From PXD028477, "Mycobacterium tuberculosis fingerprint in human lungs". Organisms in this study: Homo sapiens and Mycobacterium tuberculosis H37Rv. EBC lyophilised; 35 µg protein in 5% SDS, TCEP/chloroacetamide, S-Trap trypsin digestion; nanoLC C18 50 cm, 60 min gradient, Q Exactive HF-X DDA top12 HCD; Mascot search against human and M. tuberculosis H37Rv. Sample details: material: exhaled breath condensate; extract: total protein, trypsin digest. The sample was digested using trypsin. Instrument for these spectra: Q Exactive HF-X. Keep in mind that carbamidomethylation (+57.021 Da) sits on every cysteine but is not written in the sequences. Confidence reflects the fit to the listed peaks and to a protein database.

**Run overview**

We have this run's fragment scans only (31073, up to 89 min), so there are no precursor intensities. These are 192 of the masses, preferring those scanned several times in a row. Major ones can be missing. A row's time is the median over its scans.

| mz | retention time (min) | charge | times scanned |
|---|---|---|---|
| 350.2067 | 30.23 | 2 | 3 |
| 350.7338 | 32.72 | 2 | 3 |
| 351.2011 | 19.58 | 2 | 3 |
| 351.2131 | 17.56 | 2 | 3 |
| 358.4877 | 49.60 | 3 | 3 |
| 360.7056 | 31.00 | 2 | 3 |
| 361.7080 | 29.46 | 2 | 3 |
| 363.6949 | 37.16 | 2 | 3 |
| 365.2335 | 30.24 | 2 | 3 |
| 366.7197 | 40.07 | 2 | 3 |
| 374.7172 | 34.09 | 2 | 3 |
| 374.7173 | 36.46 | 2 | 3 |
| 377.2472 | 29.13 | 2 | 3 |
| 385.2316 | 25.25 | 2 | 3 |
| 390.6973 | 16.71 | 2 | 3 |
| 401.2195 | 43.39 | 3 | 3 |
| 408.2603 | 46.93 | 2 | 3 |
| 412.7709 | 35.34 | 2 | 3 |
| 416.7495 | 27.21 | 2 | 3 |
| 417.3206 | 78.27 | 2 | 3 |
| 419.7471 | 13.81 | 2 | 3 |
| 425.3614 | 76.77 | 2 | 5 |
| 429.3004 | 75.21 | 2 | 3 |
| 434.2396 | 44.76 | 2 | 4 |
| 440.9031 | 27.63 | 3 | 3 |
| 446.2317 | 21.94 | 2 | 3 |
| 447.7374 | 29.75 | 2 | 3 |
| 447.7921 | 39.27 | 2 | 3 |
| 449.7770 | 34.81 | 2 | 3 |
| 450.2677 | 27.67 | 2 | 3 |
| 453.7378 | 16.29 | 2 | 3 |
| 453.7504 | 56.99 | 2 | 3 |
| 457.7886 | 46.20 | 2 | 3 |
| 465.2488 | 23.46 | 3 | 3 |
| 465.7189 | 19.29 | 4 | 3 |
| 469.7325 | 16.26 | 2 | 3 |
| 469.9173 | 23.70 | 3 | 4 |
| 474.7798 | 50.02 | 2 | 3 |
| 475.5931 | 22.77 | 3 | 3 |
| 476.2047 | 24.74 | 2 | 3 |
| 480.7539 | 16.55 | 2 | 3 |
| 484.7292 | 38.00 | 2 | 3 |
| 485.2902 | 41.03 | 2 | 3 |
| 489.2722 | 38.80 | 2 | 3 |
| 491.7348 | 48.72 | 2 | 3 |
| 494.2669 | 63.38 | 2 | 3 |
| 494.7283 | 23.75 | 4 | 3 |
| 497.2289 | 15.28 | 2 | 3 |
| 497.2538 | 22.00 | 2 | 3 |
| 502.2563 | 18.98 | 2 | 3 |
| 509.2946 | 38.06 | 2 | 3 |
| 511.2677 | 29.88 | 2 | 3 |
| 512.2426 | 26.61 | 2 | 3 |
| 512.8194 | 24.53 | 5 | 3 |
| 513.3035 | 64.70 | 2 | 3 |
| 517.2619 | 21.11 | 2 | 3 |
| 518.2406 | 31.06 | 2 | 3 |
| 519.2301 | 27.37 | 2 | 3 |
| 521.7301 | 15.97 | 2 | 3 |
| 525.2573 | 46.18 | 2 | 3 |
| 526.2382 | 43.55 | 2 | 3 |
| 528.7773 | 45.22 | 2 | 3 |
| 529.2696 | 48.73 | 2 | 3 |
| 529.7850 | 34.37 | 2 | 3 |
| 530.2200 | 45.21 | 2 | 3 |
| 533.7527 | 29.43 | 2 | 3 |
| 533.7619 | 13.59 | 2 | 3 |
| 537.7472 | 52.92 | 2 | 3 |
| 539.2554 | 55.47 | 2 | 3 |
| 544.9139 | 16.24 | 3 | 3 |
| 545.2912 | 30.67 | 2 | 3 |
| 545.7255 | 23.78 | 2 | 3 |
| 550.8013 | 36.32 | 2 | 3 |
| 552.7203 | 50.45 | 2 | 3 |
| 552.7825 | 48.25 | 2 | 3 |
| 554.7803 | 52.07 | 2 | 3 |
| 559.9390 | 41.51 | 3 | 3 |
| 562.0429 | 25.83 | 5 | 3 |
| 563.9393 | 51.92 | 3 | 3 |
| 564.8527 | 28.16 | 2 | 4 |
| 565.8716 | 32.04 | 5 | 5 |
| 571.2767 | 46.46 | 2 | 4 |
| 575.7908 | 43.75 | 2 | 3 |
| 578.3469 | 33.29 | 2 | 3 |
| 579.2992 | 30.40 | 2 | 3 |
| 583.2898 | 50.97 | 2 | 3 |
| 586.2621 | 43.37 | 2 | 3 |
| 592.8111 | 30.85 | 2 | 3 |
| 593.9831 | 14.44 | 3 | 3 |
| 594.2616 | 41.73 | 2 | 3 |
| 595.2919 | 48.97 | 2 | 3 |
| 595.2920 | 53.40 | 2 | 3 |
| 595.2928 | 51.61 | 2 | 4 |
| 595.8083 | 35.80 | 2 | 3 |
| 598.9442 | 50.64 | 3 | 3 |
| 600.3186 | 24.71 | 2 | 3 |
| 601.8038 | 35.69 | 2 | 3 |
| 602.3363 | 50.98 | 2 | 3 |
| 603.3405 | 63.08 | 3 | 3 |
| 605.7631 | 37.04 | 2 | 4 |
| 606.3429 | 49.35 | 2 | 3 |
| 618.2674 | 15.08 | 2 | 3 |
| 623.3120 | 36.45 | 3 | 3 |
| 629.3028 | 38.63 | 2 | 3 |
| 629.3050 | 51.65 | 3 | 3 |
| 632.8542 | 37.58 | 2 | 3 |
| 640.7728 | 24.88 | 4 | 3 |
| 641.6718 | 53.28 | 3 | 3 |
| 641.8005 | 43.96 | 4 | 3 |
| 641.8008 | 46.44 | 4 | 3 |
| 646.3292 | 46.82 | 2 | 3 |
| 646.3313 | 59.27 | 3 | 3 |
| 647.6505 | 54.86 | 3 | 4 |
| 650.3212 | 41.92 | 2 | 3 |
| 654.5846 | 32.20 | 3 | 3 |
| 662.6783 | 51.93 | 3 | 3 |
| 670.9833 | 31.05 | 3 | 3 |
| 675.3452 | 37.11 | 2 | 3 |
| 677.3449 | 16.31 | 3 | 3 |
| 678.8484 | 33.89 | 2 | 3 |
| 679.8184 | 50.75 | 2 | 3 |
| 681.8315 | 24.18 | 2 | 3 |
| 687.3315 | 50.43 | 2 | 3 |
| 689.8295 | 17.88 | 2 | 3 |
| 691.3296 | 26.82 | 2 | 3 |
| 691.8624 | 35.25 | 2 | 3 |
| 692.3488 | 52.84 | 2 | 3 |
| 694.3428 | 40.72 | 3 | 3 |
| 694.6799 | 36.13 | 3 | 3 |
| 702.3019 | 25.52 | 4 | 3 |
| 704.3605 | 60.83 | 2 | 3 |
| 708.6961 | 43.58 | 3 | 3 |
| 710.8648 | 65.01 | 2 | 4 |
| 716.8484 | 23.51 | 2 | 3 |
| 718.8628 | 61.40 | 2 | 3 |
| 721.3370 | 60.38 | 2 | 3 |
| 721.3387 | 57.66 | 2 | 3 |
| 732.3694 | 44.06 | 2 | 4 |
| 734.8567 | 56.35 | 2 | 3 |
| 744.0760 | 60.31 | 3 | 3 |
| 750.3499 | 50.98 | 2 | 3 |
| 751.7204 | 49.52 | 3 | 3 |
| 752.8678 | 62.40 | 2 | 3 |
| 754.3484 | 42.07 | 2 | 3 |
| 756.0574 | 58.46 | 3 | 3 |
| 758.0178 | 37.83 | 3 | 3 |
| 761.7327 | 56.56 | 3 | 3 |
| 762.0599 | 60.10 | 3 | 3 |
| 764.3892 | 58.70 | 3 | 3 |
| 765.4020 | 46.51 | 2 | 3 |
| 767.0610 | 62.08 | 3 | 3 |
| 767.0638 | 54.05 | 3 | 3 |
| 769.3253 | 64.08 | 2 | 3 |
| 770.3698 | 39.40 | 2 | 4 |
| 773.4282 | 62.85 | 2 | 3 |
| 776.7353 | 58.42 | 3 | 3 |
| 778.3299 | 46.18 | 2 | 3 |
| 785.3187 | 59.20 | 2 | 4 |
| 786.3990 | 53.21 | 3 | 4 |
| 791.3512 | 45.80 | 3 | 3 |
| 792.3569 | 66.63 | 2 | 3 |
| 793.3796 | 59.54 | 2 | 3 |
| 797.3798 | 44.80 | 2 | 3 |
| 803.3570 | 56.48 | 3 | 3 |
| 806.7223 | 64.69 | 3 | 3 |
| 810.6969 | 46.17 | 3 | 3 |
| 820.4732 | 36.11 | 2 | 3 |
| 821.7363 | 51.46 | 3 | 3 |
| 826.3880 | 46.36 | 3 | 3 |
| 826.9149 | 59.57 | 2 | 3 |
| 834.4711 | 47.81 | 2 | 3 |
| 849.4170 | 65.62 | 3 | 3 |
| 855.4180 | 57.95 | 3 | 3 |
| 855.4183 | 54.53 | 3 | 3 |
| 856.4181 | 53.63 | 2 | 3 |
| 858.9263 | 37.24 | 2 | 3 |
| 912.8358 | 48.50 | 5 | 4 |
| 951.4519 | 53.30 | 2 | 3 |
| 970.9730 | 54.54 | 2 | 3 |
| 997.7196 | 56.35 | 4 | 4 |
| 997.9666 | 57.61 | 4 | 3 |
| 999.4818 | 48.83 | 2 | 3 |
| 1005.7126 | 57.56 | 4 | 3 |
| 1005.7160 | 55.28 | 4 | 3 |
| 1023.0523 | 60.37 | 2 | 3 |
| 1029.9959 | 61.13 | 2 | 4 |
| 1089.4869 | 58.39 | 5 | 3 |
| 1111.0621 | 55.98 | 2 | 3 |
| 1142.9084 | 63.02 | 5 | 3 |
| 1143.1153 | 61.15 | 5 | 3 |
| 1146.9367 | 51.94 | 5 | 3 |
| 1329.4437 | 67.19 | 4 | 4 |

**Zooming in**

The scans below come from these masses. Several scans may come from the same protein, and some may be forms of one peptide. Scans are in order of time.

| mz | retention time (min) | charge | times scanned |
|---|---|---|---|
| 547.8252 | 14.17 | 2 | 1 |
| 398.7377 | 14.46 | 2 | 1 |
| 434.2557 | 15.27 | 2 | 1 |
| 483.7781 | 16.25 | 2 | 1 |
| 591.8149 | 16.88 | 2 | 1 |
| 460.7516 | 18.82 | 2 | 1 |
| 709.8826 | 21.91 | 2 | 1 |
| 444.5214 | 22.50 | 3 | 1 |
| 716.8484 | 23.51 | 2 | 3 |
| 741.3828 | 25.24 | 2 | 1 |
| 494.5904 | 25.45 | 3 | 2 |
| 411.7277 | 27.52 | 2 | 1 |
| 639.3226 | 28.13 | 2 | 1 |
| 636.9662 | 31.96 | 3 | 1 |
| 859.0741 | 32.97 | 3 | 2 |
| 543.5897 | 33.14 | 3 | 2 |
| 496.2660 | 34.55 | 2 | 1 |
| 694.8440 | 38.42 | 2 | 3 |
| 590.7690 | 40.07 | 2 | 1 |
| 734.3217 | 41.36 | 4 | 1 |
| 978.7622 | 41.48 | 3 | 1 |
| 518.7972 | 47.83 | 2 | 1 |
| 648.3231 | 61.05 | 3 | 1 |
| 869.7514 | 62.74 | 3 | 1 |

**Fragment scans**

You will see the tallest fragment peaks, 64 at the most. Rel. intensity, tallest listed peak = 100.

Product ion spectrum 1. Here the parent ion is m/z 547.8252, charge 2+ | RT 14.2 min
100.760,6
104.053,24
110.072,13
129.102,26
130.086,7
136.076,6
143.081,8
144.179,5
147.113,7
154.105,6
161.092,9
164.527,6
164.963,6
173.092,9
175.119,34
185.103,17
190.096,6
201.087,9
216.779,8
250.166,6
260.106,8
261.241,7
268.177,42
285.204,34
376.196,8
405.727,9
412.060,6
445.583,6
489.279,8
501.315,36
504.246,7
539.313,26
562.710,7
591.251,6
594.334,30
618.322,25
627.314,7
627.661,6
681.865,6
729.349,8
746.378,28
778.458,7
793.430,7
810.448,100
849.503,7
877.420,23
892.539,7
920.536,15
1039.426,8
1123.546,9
Best match: KRPPDLAAAR
Certainty: confident
Peak identities: 143.081: int. AA; 175.119: y_1; 268.177: b_2-NH3; 285.204: b_2; 405.727: y_8 2+; 501.315: y_5; 539.313: prec-NH3 2+; 594.334: b_5; 778.458: b_7; 810.448: y_8; 849.503: b_8; 892.539: a_9; 920.536: b_9

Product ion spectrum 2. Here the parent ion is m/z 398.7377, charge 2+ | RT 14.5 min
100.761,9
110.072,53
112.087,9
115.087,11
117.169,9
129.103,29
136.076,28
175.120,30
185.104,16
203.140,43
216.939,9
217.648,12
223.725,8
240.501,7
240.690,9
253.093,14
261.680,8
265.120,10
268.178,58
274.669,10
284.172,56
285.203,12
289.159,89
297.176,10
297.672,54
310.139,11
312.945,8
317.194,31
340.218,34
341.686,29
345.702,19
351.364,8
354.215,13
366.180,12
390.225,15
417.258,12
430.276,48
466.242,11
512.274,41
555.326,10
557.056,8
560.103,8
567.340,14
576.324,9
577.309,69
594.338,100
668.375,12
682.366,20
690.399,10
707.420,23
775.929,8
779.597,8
Relative to scan 1, the neutral mass is about 298.17 Da lighter. Shared peaks include that scan's b_2 and b_5. Moved by the same mass: that scan's y_5 to 203.140 (y_2 here), y_8 to 512.274 (y_5 here).
Best match: KRPPDLA
Certainty: fairly confident
Peak identities: 112.087: R-NH3 immonium; 203.140: y_2; 268.178: b_2-NH3; 285.203: b_2; 289.159: b_5-NH3 2+; 297.672: b_5 2+; 310.139: int. PPD; 345.702: b_6-NH3 2+; 354.215: b_6 2+; 390.225: prec-NH3 2+; 466.242: int. RPPD; 512.274: y_5; 576.324: b_5-H2O; 577.309: b_5-NH3; 594.338: b_5; 668.375: y_6; 690.399: b_6-NH3; 707.420: b_6

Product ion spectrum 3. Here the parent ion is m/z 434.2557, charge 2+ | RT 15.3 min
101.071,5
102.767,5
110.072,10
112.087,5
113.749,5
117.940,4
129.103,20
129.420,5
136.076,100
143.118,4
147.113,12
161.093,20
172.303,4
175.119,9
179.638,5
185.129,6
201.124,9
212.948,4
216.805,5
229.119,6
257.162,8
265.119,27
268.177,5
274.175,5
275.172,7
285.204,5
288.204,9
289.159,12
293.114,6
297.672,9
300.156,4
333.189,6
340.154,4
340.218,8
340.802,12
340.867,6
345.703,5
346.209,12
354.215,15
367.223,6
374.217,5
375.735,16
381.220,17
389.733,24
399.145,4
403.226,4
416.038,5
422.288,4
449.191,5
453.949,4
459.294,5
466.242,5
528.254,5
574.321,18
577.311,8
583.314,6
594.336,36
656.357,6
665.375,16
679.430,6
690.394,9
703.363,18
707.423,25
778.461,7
Relative to scan 2, the neutral mass is about 71.04 Da heavier. The peaks in common include that scan's b_2, b_5, b_5 2+, b_6 and b_6 2+. Shifted by that mass: scan 2's y_2 to 274.175 (y_3 here), y_5 to 583.314 (y_6 here).
Best match: KRPPDLAA
Certainty: fairly confident
Peak identities: 112.087: R-NH3 immonium; 161.093: y_2; 268.177: b_2-NH3; 274.175: y_3; 285.204: b_2; 289.159: b_5-NH3 2+; 297.672: b_5 2+; 300.156: int. DLA; 345.703: b_6-NH3 2+; 354.215: b_6 2+; 381.220: b_7-NH3 2+; 389.733: b_7 2+; 466.242: int. RPPD; 577.311: b_5-NH3; 583.314: y_6; 594.336: b_5; 679.430: a_6; 690.394: b_6-NH3; 707.423: b_6; 778.461: b_7

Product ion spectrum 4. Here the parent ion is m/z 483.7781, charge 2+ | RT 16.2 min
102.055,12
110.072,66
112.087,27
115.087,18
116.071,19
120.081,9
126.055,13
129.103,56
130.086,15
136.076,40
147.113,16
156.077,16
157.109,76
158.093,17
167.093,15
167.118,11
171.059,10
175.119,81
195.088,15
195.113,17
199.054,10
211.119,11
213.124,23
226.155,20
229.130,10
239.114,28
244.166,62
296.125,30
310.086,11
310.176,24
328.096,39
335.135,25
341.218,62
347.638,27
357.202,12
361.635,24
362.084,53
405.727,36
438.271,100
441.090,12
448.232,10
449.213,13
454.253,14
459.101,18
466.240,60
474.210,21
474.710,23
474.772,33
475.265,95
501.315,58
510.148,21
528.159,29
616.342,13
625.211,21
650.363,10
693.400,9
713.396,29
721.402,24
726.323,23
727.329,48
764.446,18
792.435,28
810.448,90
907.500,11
Compared with scan 1, the neutral mass is about 128.09 Da lighter. The peaks in common include that scan's y_1, y_5, y_8 and y_8 2+. Shifted by that mass: scan 1's b_5 to 466.240 (b_4 here), b_7 to 650.363 (b_6 here), b_8 to 721.402 (b_7 here), b_9 to 792.435 (b_8 here).
Best match: RPPDLAAAR
Certainty: confident
Peak identities: 112.087: R-NH3 immonium; 157.109: y_1-H2O; 158.093: y_1-NH3; 175.119: y_1; 229.130: y_2-NH3; 357.202: y_7 2+; 405.727: y_8 2+; 448.232: b_4-H2O; 449.213: b_4-NH3; 466.240: b_4; 474.772: prec-H2O 2+; 475.265: prec-NH3 2+; 501.315: y_5; 616.342: y_6; 650.363: b_6; 693.400: a_7; 713.396: y_7; 721.402: b_7; 764.446: a_8; 792.435: b_8; 810.448: y_8

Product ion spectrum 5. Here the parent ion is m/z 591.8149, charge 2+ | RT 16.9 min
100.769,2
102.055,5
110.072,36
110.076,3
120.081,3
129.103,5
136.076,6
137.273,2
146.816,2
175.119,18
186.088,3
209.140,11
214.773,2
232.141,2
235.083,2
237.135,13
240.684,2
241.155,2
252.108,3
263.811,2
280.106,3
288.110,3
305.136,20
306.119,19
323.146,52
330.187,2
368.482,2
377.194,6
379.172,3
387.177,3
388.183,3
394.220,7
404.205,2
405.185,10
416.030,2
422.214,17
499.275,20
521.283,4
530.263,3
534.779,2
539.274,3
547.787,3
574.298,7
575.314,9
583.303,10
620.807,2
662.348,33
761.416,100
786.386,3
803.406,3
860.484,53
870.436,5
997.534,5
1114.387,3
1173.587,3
Best match: ANHVVSGITER
Certainty: confident
Peak identities: 102.055: E immonium; 110.072: H immonium; 175.119: y_1; 186.088: b_2; 209.140: int. HV-CO; 237.135: int. HV; 252.108: int. NH; 305.136: b_3-H2O; 306.119: b_3-NH3; 323.146: b_3; 388.183: y_3-NH3; 394.220: a_4; 404.205: b_4-H2O; 405.185: b_4-NH3; 422.214: b_4; 499.275: y_9 2+; 521.283: b_5; 547.787: y_10-NH3 2+; 575.314: y_5; 583.303: prec-NH3 2+; 662.348: y_6; 761.416: y_7; 860.484: y_8; 997.534: y_9

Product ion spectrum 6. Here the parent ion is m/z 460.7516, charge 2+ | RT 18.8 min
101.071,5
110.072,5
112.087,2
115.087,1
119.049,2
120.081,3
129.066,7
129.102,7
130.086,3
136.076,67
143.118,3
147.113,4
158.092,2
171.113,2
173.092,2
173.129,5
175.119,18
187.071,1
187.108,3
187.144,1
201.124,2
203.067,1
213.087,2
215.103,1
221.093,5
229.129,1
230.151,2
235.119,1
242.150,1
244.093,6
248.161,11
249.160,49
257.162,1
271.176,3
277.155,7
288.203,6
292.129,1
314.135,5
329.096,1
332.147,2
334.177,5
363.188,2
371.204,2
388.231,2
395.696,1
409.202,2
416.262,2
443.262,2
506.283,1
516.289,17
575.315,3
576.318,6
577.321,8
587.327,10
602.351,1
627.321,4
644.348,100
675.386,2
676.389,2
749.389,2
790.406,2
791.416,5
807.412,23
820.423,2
Best match: LYGAGANVR
Certainty: confident
Peak identities: 101.071: int. GA-CO; 112.087: R-NH3 immonium; 129.066: int. GA; 136.076: Y immonium; 158.092: y_1-NH3; 175.119: y_1; 221.093: int. YG; 249.160: a_2; 257.162: y_2-NH3; 277.155: b_2; 292.129: int. YGA; 334.177: b_3; 371.204: y_3-NH3; 388.231: y_3; 395.696: y_8-NH3 2+; 516.289: y_5; 587.327: y_6; 627.321: y_7-NH3; 644.348: y_7; 807.412: y_8

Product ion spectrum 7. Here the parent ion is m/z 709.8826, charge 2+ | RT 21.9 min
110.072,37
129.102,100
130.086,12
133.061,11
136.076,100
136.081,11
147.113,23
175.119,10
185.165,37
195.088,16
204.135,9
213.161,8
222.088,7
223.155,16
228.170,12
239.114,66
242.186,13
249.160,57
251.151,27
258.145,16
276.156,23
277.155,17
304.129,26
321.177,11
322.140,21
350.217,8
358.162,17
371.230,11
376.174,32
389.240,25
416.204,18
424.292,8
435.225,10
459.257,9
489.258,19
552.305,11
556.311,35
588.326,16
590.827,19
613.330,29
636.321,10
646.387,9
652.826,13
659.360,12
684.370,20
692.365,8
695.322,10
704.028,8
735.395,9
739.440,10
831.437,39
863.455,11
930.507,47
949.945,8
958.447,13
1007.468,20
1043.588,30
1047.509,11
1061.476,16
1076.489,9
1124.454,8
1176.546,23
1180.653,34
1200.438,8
Best match: THHLVFAGPPGTGK
Certainty: confident
Peak identities: 110.072: H immonium; 129.102: y_1-H2O; 130.086: y_1-NH3; 147.113: y_1; 204.135: y_2; 239.114: b_2; 350.217: int. HLV; 358.162: b_3-H2O; 376.174: b_3; 459.257: y_5; 489.258: b_4; 556.311: y_6; 588.326: b_5; 590.827: y_12 2+; 613.330: y_7; 659.360: y_13 2+; 684.370: y_8; 735.395: b_6; 831.437: y_9; 863.455: b_8; 930.507: y_10; 1043.588: y_11; 1180.653: y_12

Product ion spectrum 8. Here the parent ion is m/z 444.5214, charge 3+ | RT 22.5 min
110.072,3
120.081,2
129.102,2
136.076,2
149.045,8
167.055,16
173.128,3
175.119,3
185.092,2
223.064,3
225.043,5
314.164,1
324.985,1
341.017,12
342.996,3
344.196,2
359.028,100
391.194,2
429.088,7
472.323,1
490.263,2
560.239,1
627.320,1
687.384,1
Best match: DPDDFDHVTDR
Certainty: fairly confident
Peak identities: 110.072: H immonium; 120.081: F immonium; 175.119: y_1; 185.092: a_2; 314.164: y_5 2+; 391.194: y_3; 490.263: y_4; 560.239: y_9 2+; 627.320: y_5

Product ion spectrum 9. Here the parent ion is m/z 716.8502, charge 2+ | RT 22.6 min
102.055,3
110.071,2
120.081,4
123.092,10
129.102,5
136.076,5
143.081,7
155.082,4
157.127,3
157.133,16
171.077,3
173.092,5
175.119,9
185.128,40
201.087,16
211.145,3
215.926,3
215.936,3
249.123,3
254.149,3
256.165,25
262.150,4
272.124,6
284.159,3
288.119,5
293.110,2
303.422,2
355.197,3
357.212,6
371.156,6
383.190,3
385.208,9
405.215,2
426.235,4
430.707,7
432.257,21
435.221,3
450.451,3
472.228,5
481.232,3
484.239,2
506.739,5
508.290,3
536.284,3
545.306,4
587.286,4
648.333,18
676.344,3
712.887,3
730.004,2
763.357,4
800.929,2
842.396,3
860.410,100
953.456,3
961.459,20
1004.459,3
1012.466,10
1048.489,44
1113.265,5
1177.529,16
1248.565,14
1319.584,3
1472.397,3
Best match: LAAESTPDTN[Deamidated]GISR
Certainty: confident
Peak identities: 102.055: E immonium; 143.081: int. AA; 157.133: a_2; 173.092: int. AE-CO; 175.119: y_1; 185.128: b_2; 201.087: int. AE; 256.165: b_3; 262.150: y_2; 272.124: int. AAE; 288.119: int. AES; 357.212: a_4; 385.208: b_4; 430.707: y_8 2+; 432.257: y_4; 472.228: y_9-H2O 2+; 481.232: y_9 2+; 648.333: y_6; 763.357: y_7; 842.396: y_8-H2O; 860.410: y_8; 961.459: y_9; 1048.489: y_10; 1177.529: y_11; 1248.565: y_12

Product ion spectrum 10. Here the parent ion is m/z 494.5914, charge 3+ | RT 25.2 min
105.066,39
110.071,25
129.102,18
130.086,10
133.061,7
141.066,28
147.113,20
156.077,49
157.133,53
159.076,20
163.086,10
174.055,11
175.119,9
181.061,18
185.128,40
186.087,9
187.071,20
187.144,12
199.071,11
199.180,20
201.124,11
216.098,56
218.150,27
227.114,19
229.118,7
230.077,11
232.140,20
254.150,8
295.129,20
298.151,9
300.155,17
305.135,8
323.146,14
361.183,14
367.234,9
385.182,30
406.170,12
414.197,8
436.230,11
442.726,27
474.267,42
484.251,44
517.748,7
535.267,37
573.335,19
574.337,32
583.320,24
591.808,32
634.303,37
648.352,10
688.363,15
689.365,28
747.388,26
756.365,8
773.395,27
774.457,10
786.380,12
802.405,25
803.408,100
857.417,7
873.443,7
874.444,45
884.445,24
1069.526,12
Best match: ADLIGQHIGETEAK
Certainty: confident
Peak identities: 110.071: H immonium; 129.102: y_1-H2O; 130.086: y_1-NH3; 147.113: y_1; 159.076: a_2; 187.071: b_2; 201.124: y_2-NH3; 218.150: y_2; 300.155: b_3; 323.146: int. GQH; 436.230: int. IGQH; 442.726: y_8 2+; 535.267: y_10 2+; 591.808: y_11 2+; 634.303: y_6; 648.352: y_12 2+; 747.388: y_7; 884.445: y_8; 1069.526: y_10
Probable co-eluting peptide: LANDVLEGR/2 at m/z 493.77, with 175.119: y_1; 185.128: b_2; 232.140: y_2; 361.183: y_3; 414.197: b_4; 474.267: y_4; 573.335: y_5; 688.363: y_6; 802.405: y_7; 873.443: y_8

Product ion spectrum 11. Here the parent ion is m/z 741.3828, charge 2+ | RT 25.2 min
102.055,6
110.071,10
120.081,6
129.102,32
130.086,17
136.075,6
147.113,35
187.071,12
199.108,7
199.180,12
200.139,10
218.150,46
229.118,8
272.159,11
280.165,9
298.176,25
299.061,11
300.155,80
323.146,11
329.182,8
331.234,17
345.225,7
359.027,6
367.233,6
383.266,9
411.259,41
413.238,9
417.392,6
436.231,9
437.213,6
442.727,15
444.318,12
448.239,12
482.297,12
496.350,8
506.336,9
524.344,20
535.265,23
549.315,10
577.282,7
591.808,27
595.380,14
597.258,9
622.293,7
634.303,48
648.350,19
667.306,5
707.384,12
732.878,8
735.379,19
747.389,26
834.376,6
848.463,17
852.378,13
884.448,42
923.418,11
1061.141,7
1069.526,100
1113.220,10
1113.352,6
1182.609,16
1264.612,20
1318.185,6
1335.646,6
Same neutral mass as scan 10, at another charge and at about the same time. Shared peaks include scan 10's y_6, y_7, y_8, y_8 2+, y_10, y_10 2+, y_11 2+ and y_12 2+.
Best match: ADLIGQHIGETEAK
Certainty: confident
Peak identities: 102.055: E immonium; 110.071: H immonium; 129.102: y_1-H2O; 130.086: y_1-NH3; 147.113: y_1; 187.071: b_2; 200.139: y_2-H2O; 218.150: y_2; 229.118: int. DL; 272.159: a_3; 300.155: b_3; 323.146: int. GQH; 329.182: y_3-H2O; 413.238: b_4; 436.231: int. IGQH; 437.213: int. HIGE; 442.727: y_8 2+; 448.239: y_4; 535.265: y_10 2+; 577.282: y_5; 591.808: y_11 2+; 634.303: y_6; 648.350: y_12 2+; 707.384: a_7; 735.379: b_7; 747.389: y_7; 848.463: b_8; 884.448: y_8; 1069.526: y_10; 1182.609: y_11; 1264.612: b_12; 1335.646: b_13

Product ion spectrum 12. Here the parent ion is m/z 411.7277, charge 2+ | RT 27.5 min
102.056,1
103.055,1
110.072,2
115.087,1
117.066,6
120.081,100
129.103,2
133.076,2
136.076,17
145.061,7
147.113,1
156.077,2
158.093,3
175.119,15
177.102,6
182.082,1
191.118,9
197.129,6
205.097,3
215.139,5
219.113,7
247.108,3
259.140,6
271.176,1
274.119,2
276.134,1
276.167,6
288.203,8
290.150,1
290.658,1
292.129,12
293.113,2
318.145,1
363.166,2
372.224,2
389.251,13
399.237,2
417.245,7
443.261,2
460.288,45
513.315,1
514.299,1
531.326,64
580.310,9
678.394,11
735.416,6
Best match: SGFAALTR
Certainty: confident
Peak identities: 117.066: a_2; 120.081: F immonium; 145.061: b_2; 158.093: y_1-NH3; 175.119: y_1; 177.102: int. GF-CO; 191.118: int. FA-CO; 197.129: int. LT-H2O; 205.097: int. GF; 215.139: int. LT; 219.113: int. FA; 259.140: y_2-NH3; 274.119: b_3-H2O; 276.134: int. GFA; 276.167: y_2; 290.150: int. FAA; 292.129: b_3; 363.166: b_4; 372.224: y_3-NH3; 389.251: y_3; 443.261: y_4-NH3; 460.288: y_4; 513.315: y_5-H2O; 514.299: y_5-NH3; 531.326: y_5; 678.394: y_6; 735.416: y_7

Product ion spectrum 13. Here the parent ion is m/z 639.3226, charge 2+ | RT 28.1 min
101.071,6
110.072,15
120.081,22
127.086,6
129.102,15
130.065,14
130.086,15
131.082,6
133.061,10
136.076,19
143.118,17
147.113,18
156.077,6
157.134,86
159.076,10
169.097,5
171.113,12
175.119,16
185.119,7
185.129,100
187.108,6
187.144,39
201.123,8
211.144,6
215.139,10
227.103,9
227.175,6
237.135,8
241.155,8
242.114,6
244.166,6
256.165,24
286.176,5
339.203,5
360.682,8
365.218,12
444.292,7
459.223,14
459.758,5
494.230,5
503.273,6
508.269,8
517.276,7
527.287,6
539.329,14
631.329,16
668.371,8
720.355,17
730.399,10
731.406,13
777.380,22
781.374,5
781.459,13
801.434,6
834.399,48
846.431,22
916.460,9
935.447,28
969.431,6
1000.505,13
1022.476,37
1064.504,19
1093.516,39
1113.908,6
Best match: ALASTGGPEEFAK
Certainty: confident
Peak identities: 120.081: F immonium; 129.102: y_1-H2O; 130.086: y_1-NH3; 131.082: int. AS-CO; 147.113: y_1; 157.134: a_2; 159.076: int. AS; 185.129: b_2; 201.123: y_2-NH3; 227.103: int. PE; 256.165: b_3; 360.682: y_6 2+; 365.218: y_3; 459.223: y_9-H2O 2+; 720.355: y_6; 777.380: y_7; 834.399: y_8; 935.447: y_9; 1022.476: y_10; 1093.516: y_11

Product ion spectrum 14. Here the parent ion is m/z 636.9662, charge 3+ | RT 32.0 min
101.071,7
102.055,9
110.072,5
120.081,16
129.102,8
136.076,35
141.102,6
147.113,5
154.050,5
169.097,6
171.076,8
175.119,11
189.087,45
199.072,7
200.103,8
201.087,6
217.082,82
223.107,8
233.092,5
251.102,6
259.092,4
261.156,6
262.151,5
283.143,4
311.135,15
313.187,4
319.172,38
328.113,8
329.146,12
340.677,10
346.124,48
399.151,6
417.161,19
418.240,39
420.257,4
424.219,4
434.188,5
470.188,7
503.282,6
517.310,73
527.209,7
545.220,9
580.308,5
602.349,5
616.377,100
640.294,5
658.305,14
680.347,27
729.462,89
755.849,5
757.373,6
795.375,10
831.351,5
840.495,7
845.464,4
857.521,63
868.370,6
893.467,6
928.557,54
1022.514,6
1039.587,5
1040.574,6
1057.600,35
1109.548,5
Best match: PATEPGAEDFVDPAAHER
Certainty: tentative
Peak identities: 102.055: E immonium; 110.072: H immonium; 120.081: F immonium; 141.102: a_2; 169.097: b_2; 175.119: y_1; 283.143: y_5-H2O 2+; 340.677: y_6 2+; 680.347: y_6; 755.849: y_14 2+; 795.375: y_7; 868.370: b_9

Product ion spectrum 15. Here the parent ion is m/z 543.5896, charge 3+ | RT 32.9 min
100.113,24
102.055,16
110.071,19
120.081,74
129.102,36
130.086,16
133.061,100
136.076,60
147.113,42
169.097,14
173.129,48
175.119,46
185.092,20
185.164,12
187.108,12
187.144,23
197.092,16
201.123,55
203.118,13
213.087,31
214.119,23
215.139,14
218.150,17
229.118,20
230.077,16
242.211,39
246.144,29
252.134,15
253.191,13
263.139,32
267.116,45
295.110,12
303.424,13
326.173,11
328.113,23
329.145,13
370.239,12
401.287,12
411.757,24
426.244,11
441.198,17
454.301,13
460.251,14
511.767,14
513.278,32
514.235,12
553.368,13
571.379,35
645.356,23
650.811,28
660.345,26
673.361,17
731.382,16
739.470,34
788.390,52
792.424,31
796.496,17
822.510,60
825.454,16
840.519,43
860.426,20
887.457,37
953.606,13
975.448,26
Best match: VNDPDLDEAFSHAAK
Certainty: confident
Peak identities: 102.055: E immonium; 110.071: H immonium; 120.081: F immonium; 129.102: y_1-H2O; 130.086: y_1-NH3; 147.113: y_1; 197.092: b_2-NH3; 201.123: y_2-NH3; 214.119: b_2; 218.150: y_2; 326.173: int. PDL; 328.113: int. DPD; 329.145: b_3; 426.244: y_4; 441.198: int. DPDL; 513.278: y_5; 650.811: y_12 2+; 660.345: y_6; 731.382: y_7; 860.426: y_8; 975.448: y_9

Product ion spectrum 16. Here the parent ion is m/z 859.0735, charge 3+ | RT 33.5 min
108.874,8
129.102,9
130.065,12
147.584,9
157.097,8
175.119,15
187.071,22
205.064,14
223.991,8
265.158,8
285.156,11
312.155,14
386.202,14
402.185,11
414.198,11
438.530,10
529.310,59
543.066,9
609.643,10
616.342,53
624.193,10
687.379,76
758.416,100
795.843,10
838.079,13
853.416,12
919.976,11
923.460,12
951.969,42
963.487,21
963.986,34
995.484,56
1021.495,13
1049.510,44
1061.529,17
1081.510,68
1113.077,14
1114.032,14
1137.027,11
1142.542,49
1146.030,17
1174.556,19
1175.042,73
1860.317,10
Best match: AGVGEGDSGGVERDDIGM[Oxidation]VAASPVASR
Certainty: fairly confident
Peak identities: 129.102: int. GV-CO; 157.097: int. GV; 175.119: y_1; 187.071: int. GE; 205.064: int. GM[Oxidation]; 265.158: y_5 2+; 285.156: b_4; 386.202: a_5; 414.198: b_5; 529.310: y_5; 616.342: y_6; 687.379: y_7; 758.416: y_8; 919.976: y_19-CH4SO 2+; 923.460: y_18 2+; 951.969: y_19 2+; 963.487: y_20-CH4SO 2+; 963.986: y_20-CH4SO 2+ M+1; 995.484: y_20 2+; 1049.510: y_22-CH4SO 2+; 1081.510: y_22 2+; 1114.032: y_23-CH4SO 2+; 1137.027: y_23-H2O 2+; 1146.030: y_23 2+

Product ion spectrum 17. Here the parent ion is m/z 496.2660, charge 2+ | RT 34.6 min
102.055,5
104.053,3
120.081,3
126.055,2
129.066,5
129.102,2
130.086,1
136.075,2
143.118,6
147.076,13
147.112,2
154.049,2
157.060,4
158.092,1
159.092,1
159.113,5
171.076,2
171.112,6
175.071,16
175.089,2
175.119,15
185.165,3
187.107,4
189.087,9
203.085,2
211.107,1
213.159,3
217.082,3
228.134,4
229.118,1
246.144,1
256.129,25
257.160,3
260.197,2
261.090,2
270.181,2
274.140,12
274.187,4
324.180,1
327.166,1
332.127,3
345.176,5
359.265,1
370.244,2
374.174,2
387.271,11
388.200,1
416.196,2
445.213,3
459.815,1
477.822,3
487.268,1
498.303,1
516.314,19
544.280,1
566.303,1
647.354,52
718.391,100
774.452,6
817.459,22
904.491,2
Best match: SSVAMELVR
Certainty: confident
Peak identities: 102.055: E immonium; 104.053: M immonium; 143.118: int. VA-CO; 147.076: a_2; 157.060: b_2-H2O; 158.092: y_1-NH3; 159.113: int. SV-CO; 171.112: int. VA; 175.071: b_2; 175.089: int. AM-CO; 175.119: y_1; 185.165: int. LV-CO; 187.107: int. SV; 203.085: int. AM; 213.159: int. LV; 246.144: a_3; 256.129: b_3-H2O; 257.160: y_2-NH3; 261.090: int. ME; 274.140: b_3; 274.187: y_2; 324.180: y_5 2+; 327.166: b_4-H2O; 332.127: int. AME; 345.176: b_4; 370.244: y_3-NH3; 374.174: int. MEL; 387.271: y_3; 445.213: int. AMEL; 498.303: y_4-H2O; 516.314: y_4; 647.354: y_5; 718.391: y_6; 817.459: y_7; 904.491: y_8

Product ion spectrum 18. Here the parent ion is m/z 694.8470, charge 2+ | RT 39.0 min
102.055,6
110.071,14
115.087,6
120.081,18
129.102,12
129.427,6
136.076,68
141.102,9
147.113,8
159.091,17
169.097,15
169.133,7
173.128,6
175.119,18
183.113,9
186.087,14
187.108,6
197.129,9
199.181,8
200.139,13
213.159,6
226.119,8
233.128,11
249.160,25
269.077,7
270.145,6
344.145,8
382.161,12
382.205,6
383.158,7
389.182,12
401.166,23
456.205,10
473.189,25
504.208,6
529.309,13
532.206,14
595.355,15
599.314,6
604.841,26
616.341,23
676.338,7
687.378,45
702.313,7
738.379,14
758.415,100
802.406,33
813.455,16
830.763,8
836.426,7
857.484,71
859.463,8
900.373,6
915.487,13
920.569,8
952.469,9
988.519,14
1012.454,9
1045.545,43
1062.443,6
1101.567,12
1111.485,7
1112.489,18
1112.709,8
Compared with scan 16, the neutral mass is about 1186.52 Da lighter. Shared peaks include that scan's y_1, y_5, y_6, y_7 and y_8.
Best match: DDIGMVAASPVASR
Certainty: confident
Peak identities: 175.119: y_1; 344.145: b_3; 383.158: b_4-H2O; 401.166: b_4; 504.208: a_5; 529.309: y_5; 532.206: b_5; 599.314: y_6-NH3; 616.341: y_6; 687.378: y_7; 702.313: b_7; 758.415: y_8; 857.484: y_9; 988.519: y_10; 1045.545: y_11

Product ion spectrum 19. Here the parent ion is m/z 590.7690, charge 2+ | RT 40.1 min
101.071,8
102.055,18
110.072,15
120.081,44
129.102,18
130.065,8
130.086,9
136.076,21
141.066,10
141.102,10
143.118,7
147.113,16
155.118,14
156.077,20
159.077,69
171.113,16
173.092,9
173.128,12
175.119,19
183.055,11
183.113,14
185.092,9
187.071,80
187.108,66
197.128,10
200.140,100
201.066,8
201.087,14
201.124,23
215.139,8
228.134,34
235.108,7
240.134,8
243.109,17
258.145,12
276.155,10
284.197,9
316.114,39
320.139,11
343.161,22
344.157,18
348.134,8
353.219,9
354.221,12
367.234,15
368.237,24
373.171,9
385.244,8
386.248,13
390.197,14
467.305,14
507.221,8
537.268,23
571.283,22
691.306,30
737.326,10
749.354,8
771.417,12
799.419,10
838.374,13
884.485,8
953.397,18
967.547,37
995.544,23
Best match: NIDFPSYTSH
Certainty: confident
Peak identities: 110.072: H immonium; 120.081: F immonium; 136.076: Y immonium; 156.077: y_1; 200.140: a_2; 228.134: b_2; 243.109: y_2; 343.161: b_3; 344.157: y_3; 507.221: y_4; 691.306: y_6; 838.374: y_7; 953.397: y_8

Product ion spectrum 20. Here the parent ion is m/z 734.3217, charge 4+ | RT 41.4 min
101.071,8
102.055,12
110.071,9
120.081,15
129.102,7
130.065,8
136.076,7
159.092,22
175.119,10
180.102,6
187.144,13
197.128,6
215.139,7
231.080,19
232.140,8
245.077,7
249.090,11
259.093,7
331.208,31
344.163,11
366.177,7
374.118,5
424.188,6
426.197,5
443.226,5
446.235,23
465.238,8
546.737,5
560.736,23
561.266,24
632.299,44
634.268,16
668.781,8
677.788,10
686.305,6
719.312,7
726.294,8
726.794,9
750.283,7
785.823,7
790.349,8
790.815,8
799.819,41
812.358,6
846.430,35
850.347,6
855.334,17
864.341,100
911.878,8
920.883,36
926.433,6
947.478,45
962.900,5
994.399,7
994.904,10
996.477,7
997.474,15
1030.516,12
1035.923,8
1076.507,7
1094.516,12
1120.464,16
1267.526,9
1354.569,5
Best match: LDHSEHAGSGEFSDEELM[Oxidation]TITADDVGR
Certainty: confident
Peak identities: 102.055: E immonium; 110.071: H immonium; 120.081: F immonium; 175.119: y_1; 187.144: int. TI-CO; 197.128: int. TI-H2O; 215.139: int. TI; 231.080: int. M[Oxidation]T-H2O; 232.140: y_2; 245.077: int. DE; 249.090: int. M[Oxidation]T; 259.093: int. EE; 331.208: y_3; 366.177: b_3; 374.118: int. DEE; 424.188: b_8 2+; 446.235: y_4; 465.238: y_9-H2O 2+; 560.736: b_11 2+; 561.266: y_5; 632.299: y_6; 634.268: b_12 2+; 668.781: b_13-H2O 2+; 677.788: b_13 2+; 719.312: b_6; 726.294: b_14-H2O 2+; 726.794: b_14-H2O 2+ M+1; 790.349: b_7; 790.815: b_15-H2O 2+; 799.819: b_15 2+; 846.430: y_8; 855.334: b_16-H2O 2+; 864.341: b_16 2+; 911.878: b_17-H2O 2+; 920.883: b_17 2+; 947.478: y_9; 994.399: b_18 2+; 994.904: b_18 2+ M+1; 1030.516: y_10-CH4SO; 1035.923: b_19-H2O 2+; 1076.507: y_10-H2O; 1094.516: y_10; 1120.464: b_11; 1267.526: b_12; 1354.569: b_13

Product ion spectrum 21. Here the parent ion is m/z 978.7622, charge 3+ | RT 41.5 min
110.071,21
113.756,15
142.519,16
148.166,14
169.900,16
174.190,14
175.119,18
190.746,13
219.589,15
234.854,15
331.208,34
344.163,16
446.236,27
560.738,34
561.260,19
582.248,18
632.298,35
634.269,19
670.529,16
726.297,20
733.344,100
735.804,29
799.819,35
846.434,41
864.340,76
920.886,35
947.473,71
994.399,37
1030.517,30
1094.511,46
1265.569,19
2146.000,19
Same neutral mass as scan 20, at another charge and at about the same time. The peaks in common include scan 20's y_1, y_3, y_4, y_5, y_6, y_8, y_9 and y_10.
Best match: LDHSEHAGSGEFSDEELM[Oxidation]TITADDVGR
Certainty: confident
Peak identities: 110.071: H immonium; 175.119: y_1; 331.208: y_3; 446.236: y_4; 560.738: b_11 2+; 561.260: y_5; 582.248: b_5; 632.298: y_6; 634.269: b_12 2+; 726.297: b_14-H2O 2+; 733.344: y_7; 799.819: b_15 2+; 846.434: y_8; 864.340: b_16 2+; 920.886: b_17 2+; 947.473: y_9; 994.399: b_18 2+; 1030.517: y_10-CH4SO; 1094.511: y_10

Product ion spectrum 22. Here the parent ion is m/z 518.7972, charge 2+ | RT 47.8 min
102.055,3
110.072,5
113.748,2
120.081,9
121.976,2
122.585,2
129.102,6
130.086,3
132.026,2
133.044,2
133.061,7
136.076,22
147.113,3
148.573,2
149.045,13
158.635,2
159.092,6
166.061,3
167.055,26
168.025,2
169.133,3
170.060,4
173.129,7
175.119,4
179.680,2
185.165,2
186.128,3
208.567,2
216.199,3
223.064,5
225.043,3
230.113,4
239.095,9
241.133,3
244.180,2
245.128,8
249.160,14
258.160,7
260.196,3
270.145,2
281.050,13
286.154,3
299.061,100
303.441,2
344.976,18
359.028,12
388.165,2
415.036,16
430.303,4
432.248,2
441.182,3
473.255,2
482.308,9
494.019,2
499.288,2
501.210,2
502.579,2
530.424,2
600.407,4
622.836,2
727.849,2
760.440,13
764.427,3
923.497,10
Best match: IYCGLGLLK
Certainty: confident
Peak identities: 129.102: y_1-H2O; 130.086: y_1-NH3; 133.044: C(cam) immonium; 136.076: Y immonium; 147.113: y_1; 249.160: a_2; 260.196: y_2; 430.303: y_4; 600.407: y_6; 760.440: y_7; 923.497: y_8

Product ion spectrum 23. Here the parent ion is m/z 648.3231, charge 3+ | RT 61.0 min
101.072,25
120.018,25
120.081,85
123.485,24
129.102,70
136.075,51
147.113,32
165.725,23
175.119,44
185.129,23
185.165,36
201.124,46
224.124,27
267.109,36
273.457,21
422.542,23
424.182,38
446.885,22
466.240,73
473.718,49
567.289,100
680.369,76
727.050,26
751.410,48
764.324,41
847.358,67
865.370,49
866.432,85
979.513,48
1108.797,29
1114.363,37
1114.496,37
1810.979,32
Best match: EHPDDAVTVLDALTYAGR
Certainty: confident
Peak identities: 136.075: Y immonium; 175.119: y_1; 185.129: int. AL; 201.124: int. VT; 267.109: b_2; 424.182: b_8-H2O 2+; 466.240: y_4; 473.718: b_9-H2O 2+; 567.289: y_5; 680.369: y_6; 751.410: y_7; 764.324: b_7; 847.358: b_8-H2O; 865.370: b_8; 866.432: y_8; 979.513: y_9

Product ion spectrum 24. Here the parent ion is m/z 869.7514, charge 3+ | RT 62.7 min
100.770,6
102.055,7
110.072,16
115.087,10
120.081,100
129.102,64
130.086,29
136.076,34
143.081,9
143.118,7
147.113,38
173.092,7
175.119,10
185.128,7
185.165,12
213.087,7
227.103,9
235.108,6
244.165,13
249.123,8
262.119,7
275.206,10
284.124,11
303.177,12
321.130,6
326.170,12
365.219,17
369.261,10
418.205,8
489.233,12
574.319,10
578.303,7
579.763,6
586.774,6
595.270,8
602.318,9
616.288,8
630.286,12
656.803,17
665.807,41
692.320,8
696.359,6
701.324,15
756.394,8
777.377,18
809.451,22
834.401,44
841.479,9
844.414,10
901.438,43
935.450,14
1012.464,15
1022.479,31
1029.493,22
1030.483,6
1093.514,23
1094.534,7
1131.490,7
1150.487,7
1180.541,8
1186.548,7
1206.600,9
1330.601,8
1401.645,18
Relative to scan 13, this peptide measures about 1329.60 Da heavier. Shared peaks include scan 13's y_1, y_3, y_7, y_8, y_9, y_10 and y_11.
Best match: ATGPDDFHLAYAAALASTGGPEEFAK
Certainty: fairly confident
Peak identities: 102.055: E immonium; 110.072: H immonium; 115.087: int. AA-CO; 120.081: F immonium; 129.102: y_1-H2O; 130.086: y_1-NH3; 136.076: Y immonium; 143.081: int. AA; 147.113: y_1; 173.092: b_2; 185.128: int. LA; 213.087: int. PD; 227.103: int. PE; 235.108: int. AY; 284.124: int. GPE; 365.219: y_3; 630.286: b_12 2+; 656.803: b_13-H2O 2+; 665.807: b_13 2+; 692.320: b_14-H2O 2+; 701.324: b_14 2+; 777.377: y_7; 834.401: y_8; 935.450: y_9; 1022.479: y_10; 1093.514: y_11; 1186.548: b_24-H2O 2+; 1206.600: y_12; 1330.601: b_13; 1401.645: b_14

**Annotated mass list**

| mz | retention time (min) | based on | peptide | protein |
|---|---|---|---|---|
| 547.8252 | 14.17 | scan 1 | KRPPDLAAAR | eccA3 |
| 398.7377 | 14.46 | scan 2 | KRPPDLA | eccA3 |
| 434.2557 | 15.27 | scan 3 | KRPPDLAA | eccA3 |
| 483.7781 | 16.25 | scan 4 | RPPDLAAAR | eccA3 |
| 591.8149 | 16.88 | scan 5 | ANHVVSGITER | eccA3 |
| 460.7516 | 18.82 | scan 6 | LYGAGANVR | rmlB |
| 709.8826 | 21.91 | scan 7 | THHLVFAGPPGTGK | eccA3 |
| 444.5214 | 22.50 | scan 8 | DPDDFDHVTDR | rmlB |
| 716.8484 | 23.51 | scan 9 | LAAESTPDTN[Deamidated]GISR | eccA3 |
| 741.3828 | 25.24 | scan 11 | ADLIGQHIGETEAK | eccA3 |
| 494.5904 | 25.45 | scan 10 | ADLIGQHIGETEAK | eccA3 |
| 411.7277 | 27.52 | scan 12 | SGFAALTR | eccA3 |
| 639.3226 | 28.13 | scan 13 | ALASTGGPEEFAK | eccA3 |
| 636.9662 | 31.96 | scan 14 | PATEPGAEDFVDPAAHER (only a guess) | eccA3, if the peptide is right |
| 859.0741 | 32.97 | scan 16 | AGVGEGDSGGVERDDIGM[Oxidation]VAASPVASR | eccA3 |
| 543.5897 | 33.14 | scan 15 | VNDPDLDEAFSHAAK | eccA3 |
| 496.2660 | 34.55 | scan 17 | SSVAMELVR | eccA3 |
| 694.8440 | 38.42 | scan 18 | DDIGMVAASPVASR | eccA3 |
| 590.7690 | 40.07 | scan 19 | NIDFPSYTSH | eccA3 |
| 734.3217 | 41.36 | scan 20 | LDHSEHAGSGEFSDEELM[Oxidation]TITADDVGR | eccA3 |
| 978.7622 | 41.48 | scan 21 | LDHSEHAGSGEFSDEELM[Oxidation]TITADDVGR | eccA3 |
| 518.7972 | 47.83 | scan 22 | IYCGLGLLK | eccA3 |
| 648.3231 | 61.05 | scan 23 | EHPDDAVTVLDALTYAGR | rmlB |
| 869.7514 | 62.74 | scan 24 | ATGPDDFHLAYAAALASTGGPEEFAK | eccA3 |

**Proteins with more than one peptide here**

- Scans 1, 2, 3, 4, 5, 7, 9, 10, 11, 12, 13, 15, 16, 17, 18, 19, 20, 21, 22 and 24: 18 peptides of ESX-3 secretion system protein EccA3 (eccA3, P9WPI3, Mycobacterium tuberculosis). These scans cover residues 2-28, 56-73, 134-170, 202-216, 359-367, 378-391, 401-409, 419-432, 509-518, 550-563 and 590-616 of its 631 residues. Scan 14 may belong here too.
- Scans 6, 8 and 23: 3 peptides of dTDP-glucose 4,6-dehydratase (rmlB, P9WN65, Mycobacterium tuberculosis). These scans cover residues 23-40, 203-211 and 260-270 of its 331 residues.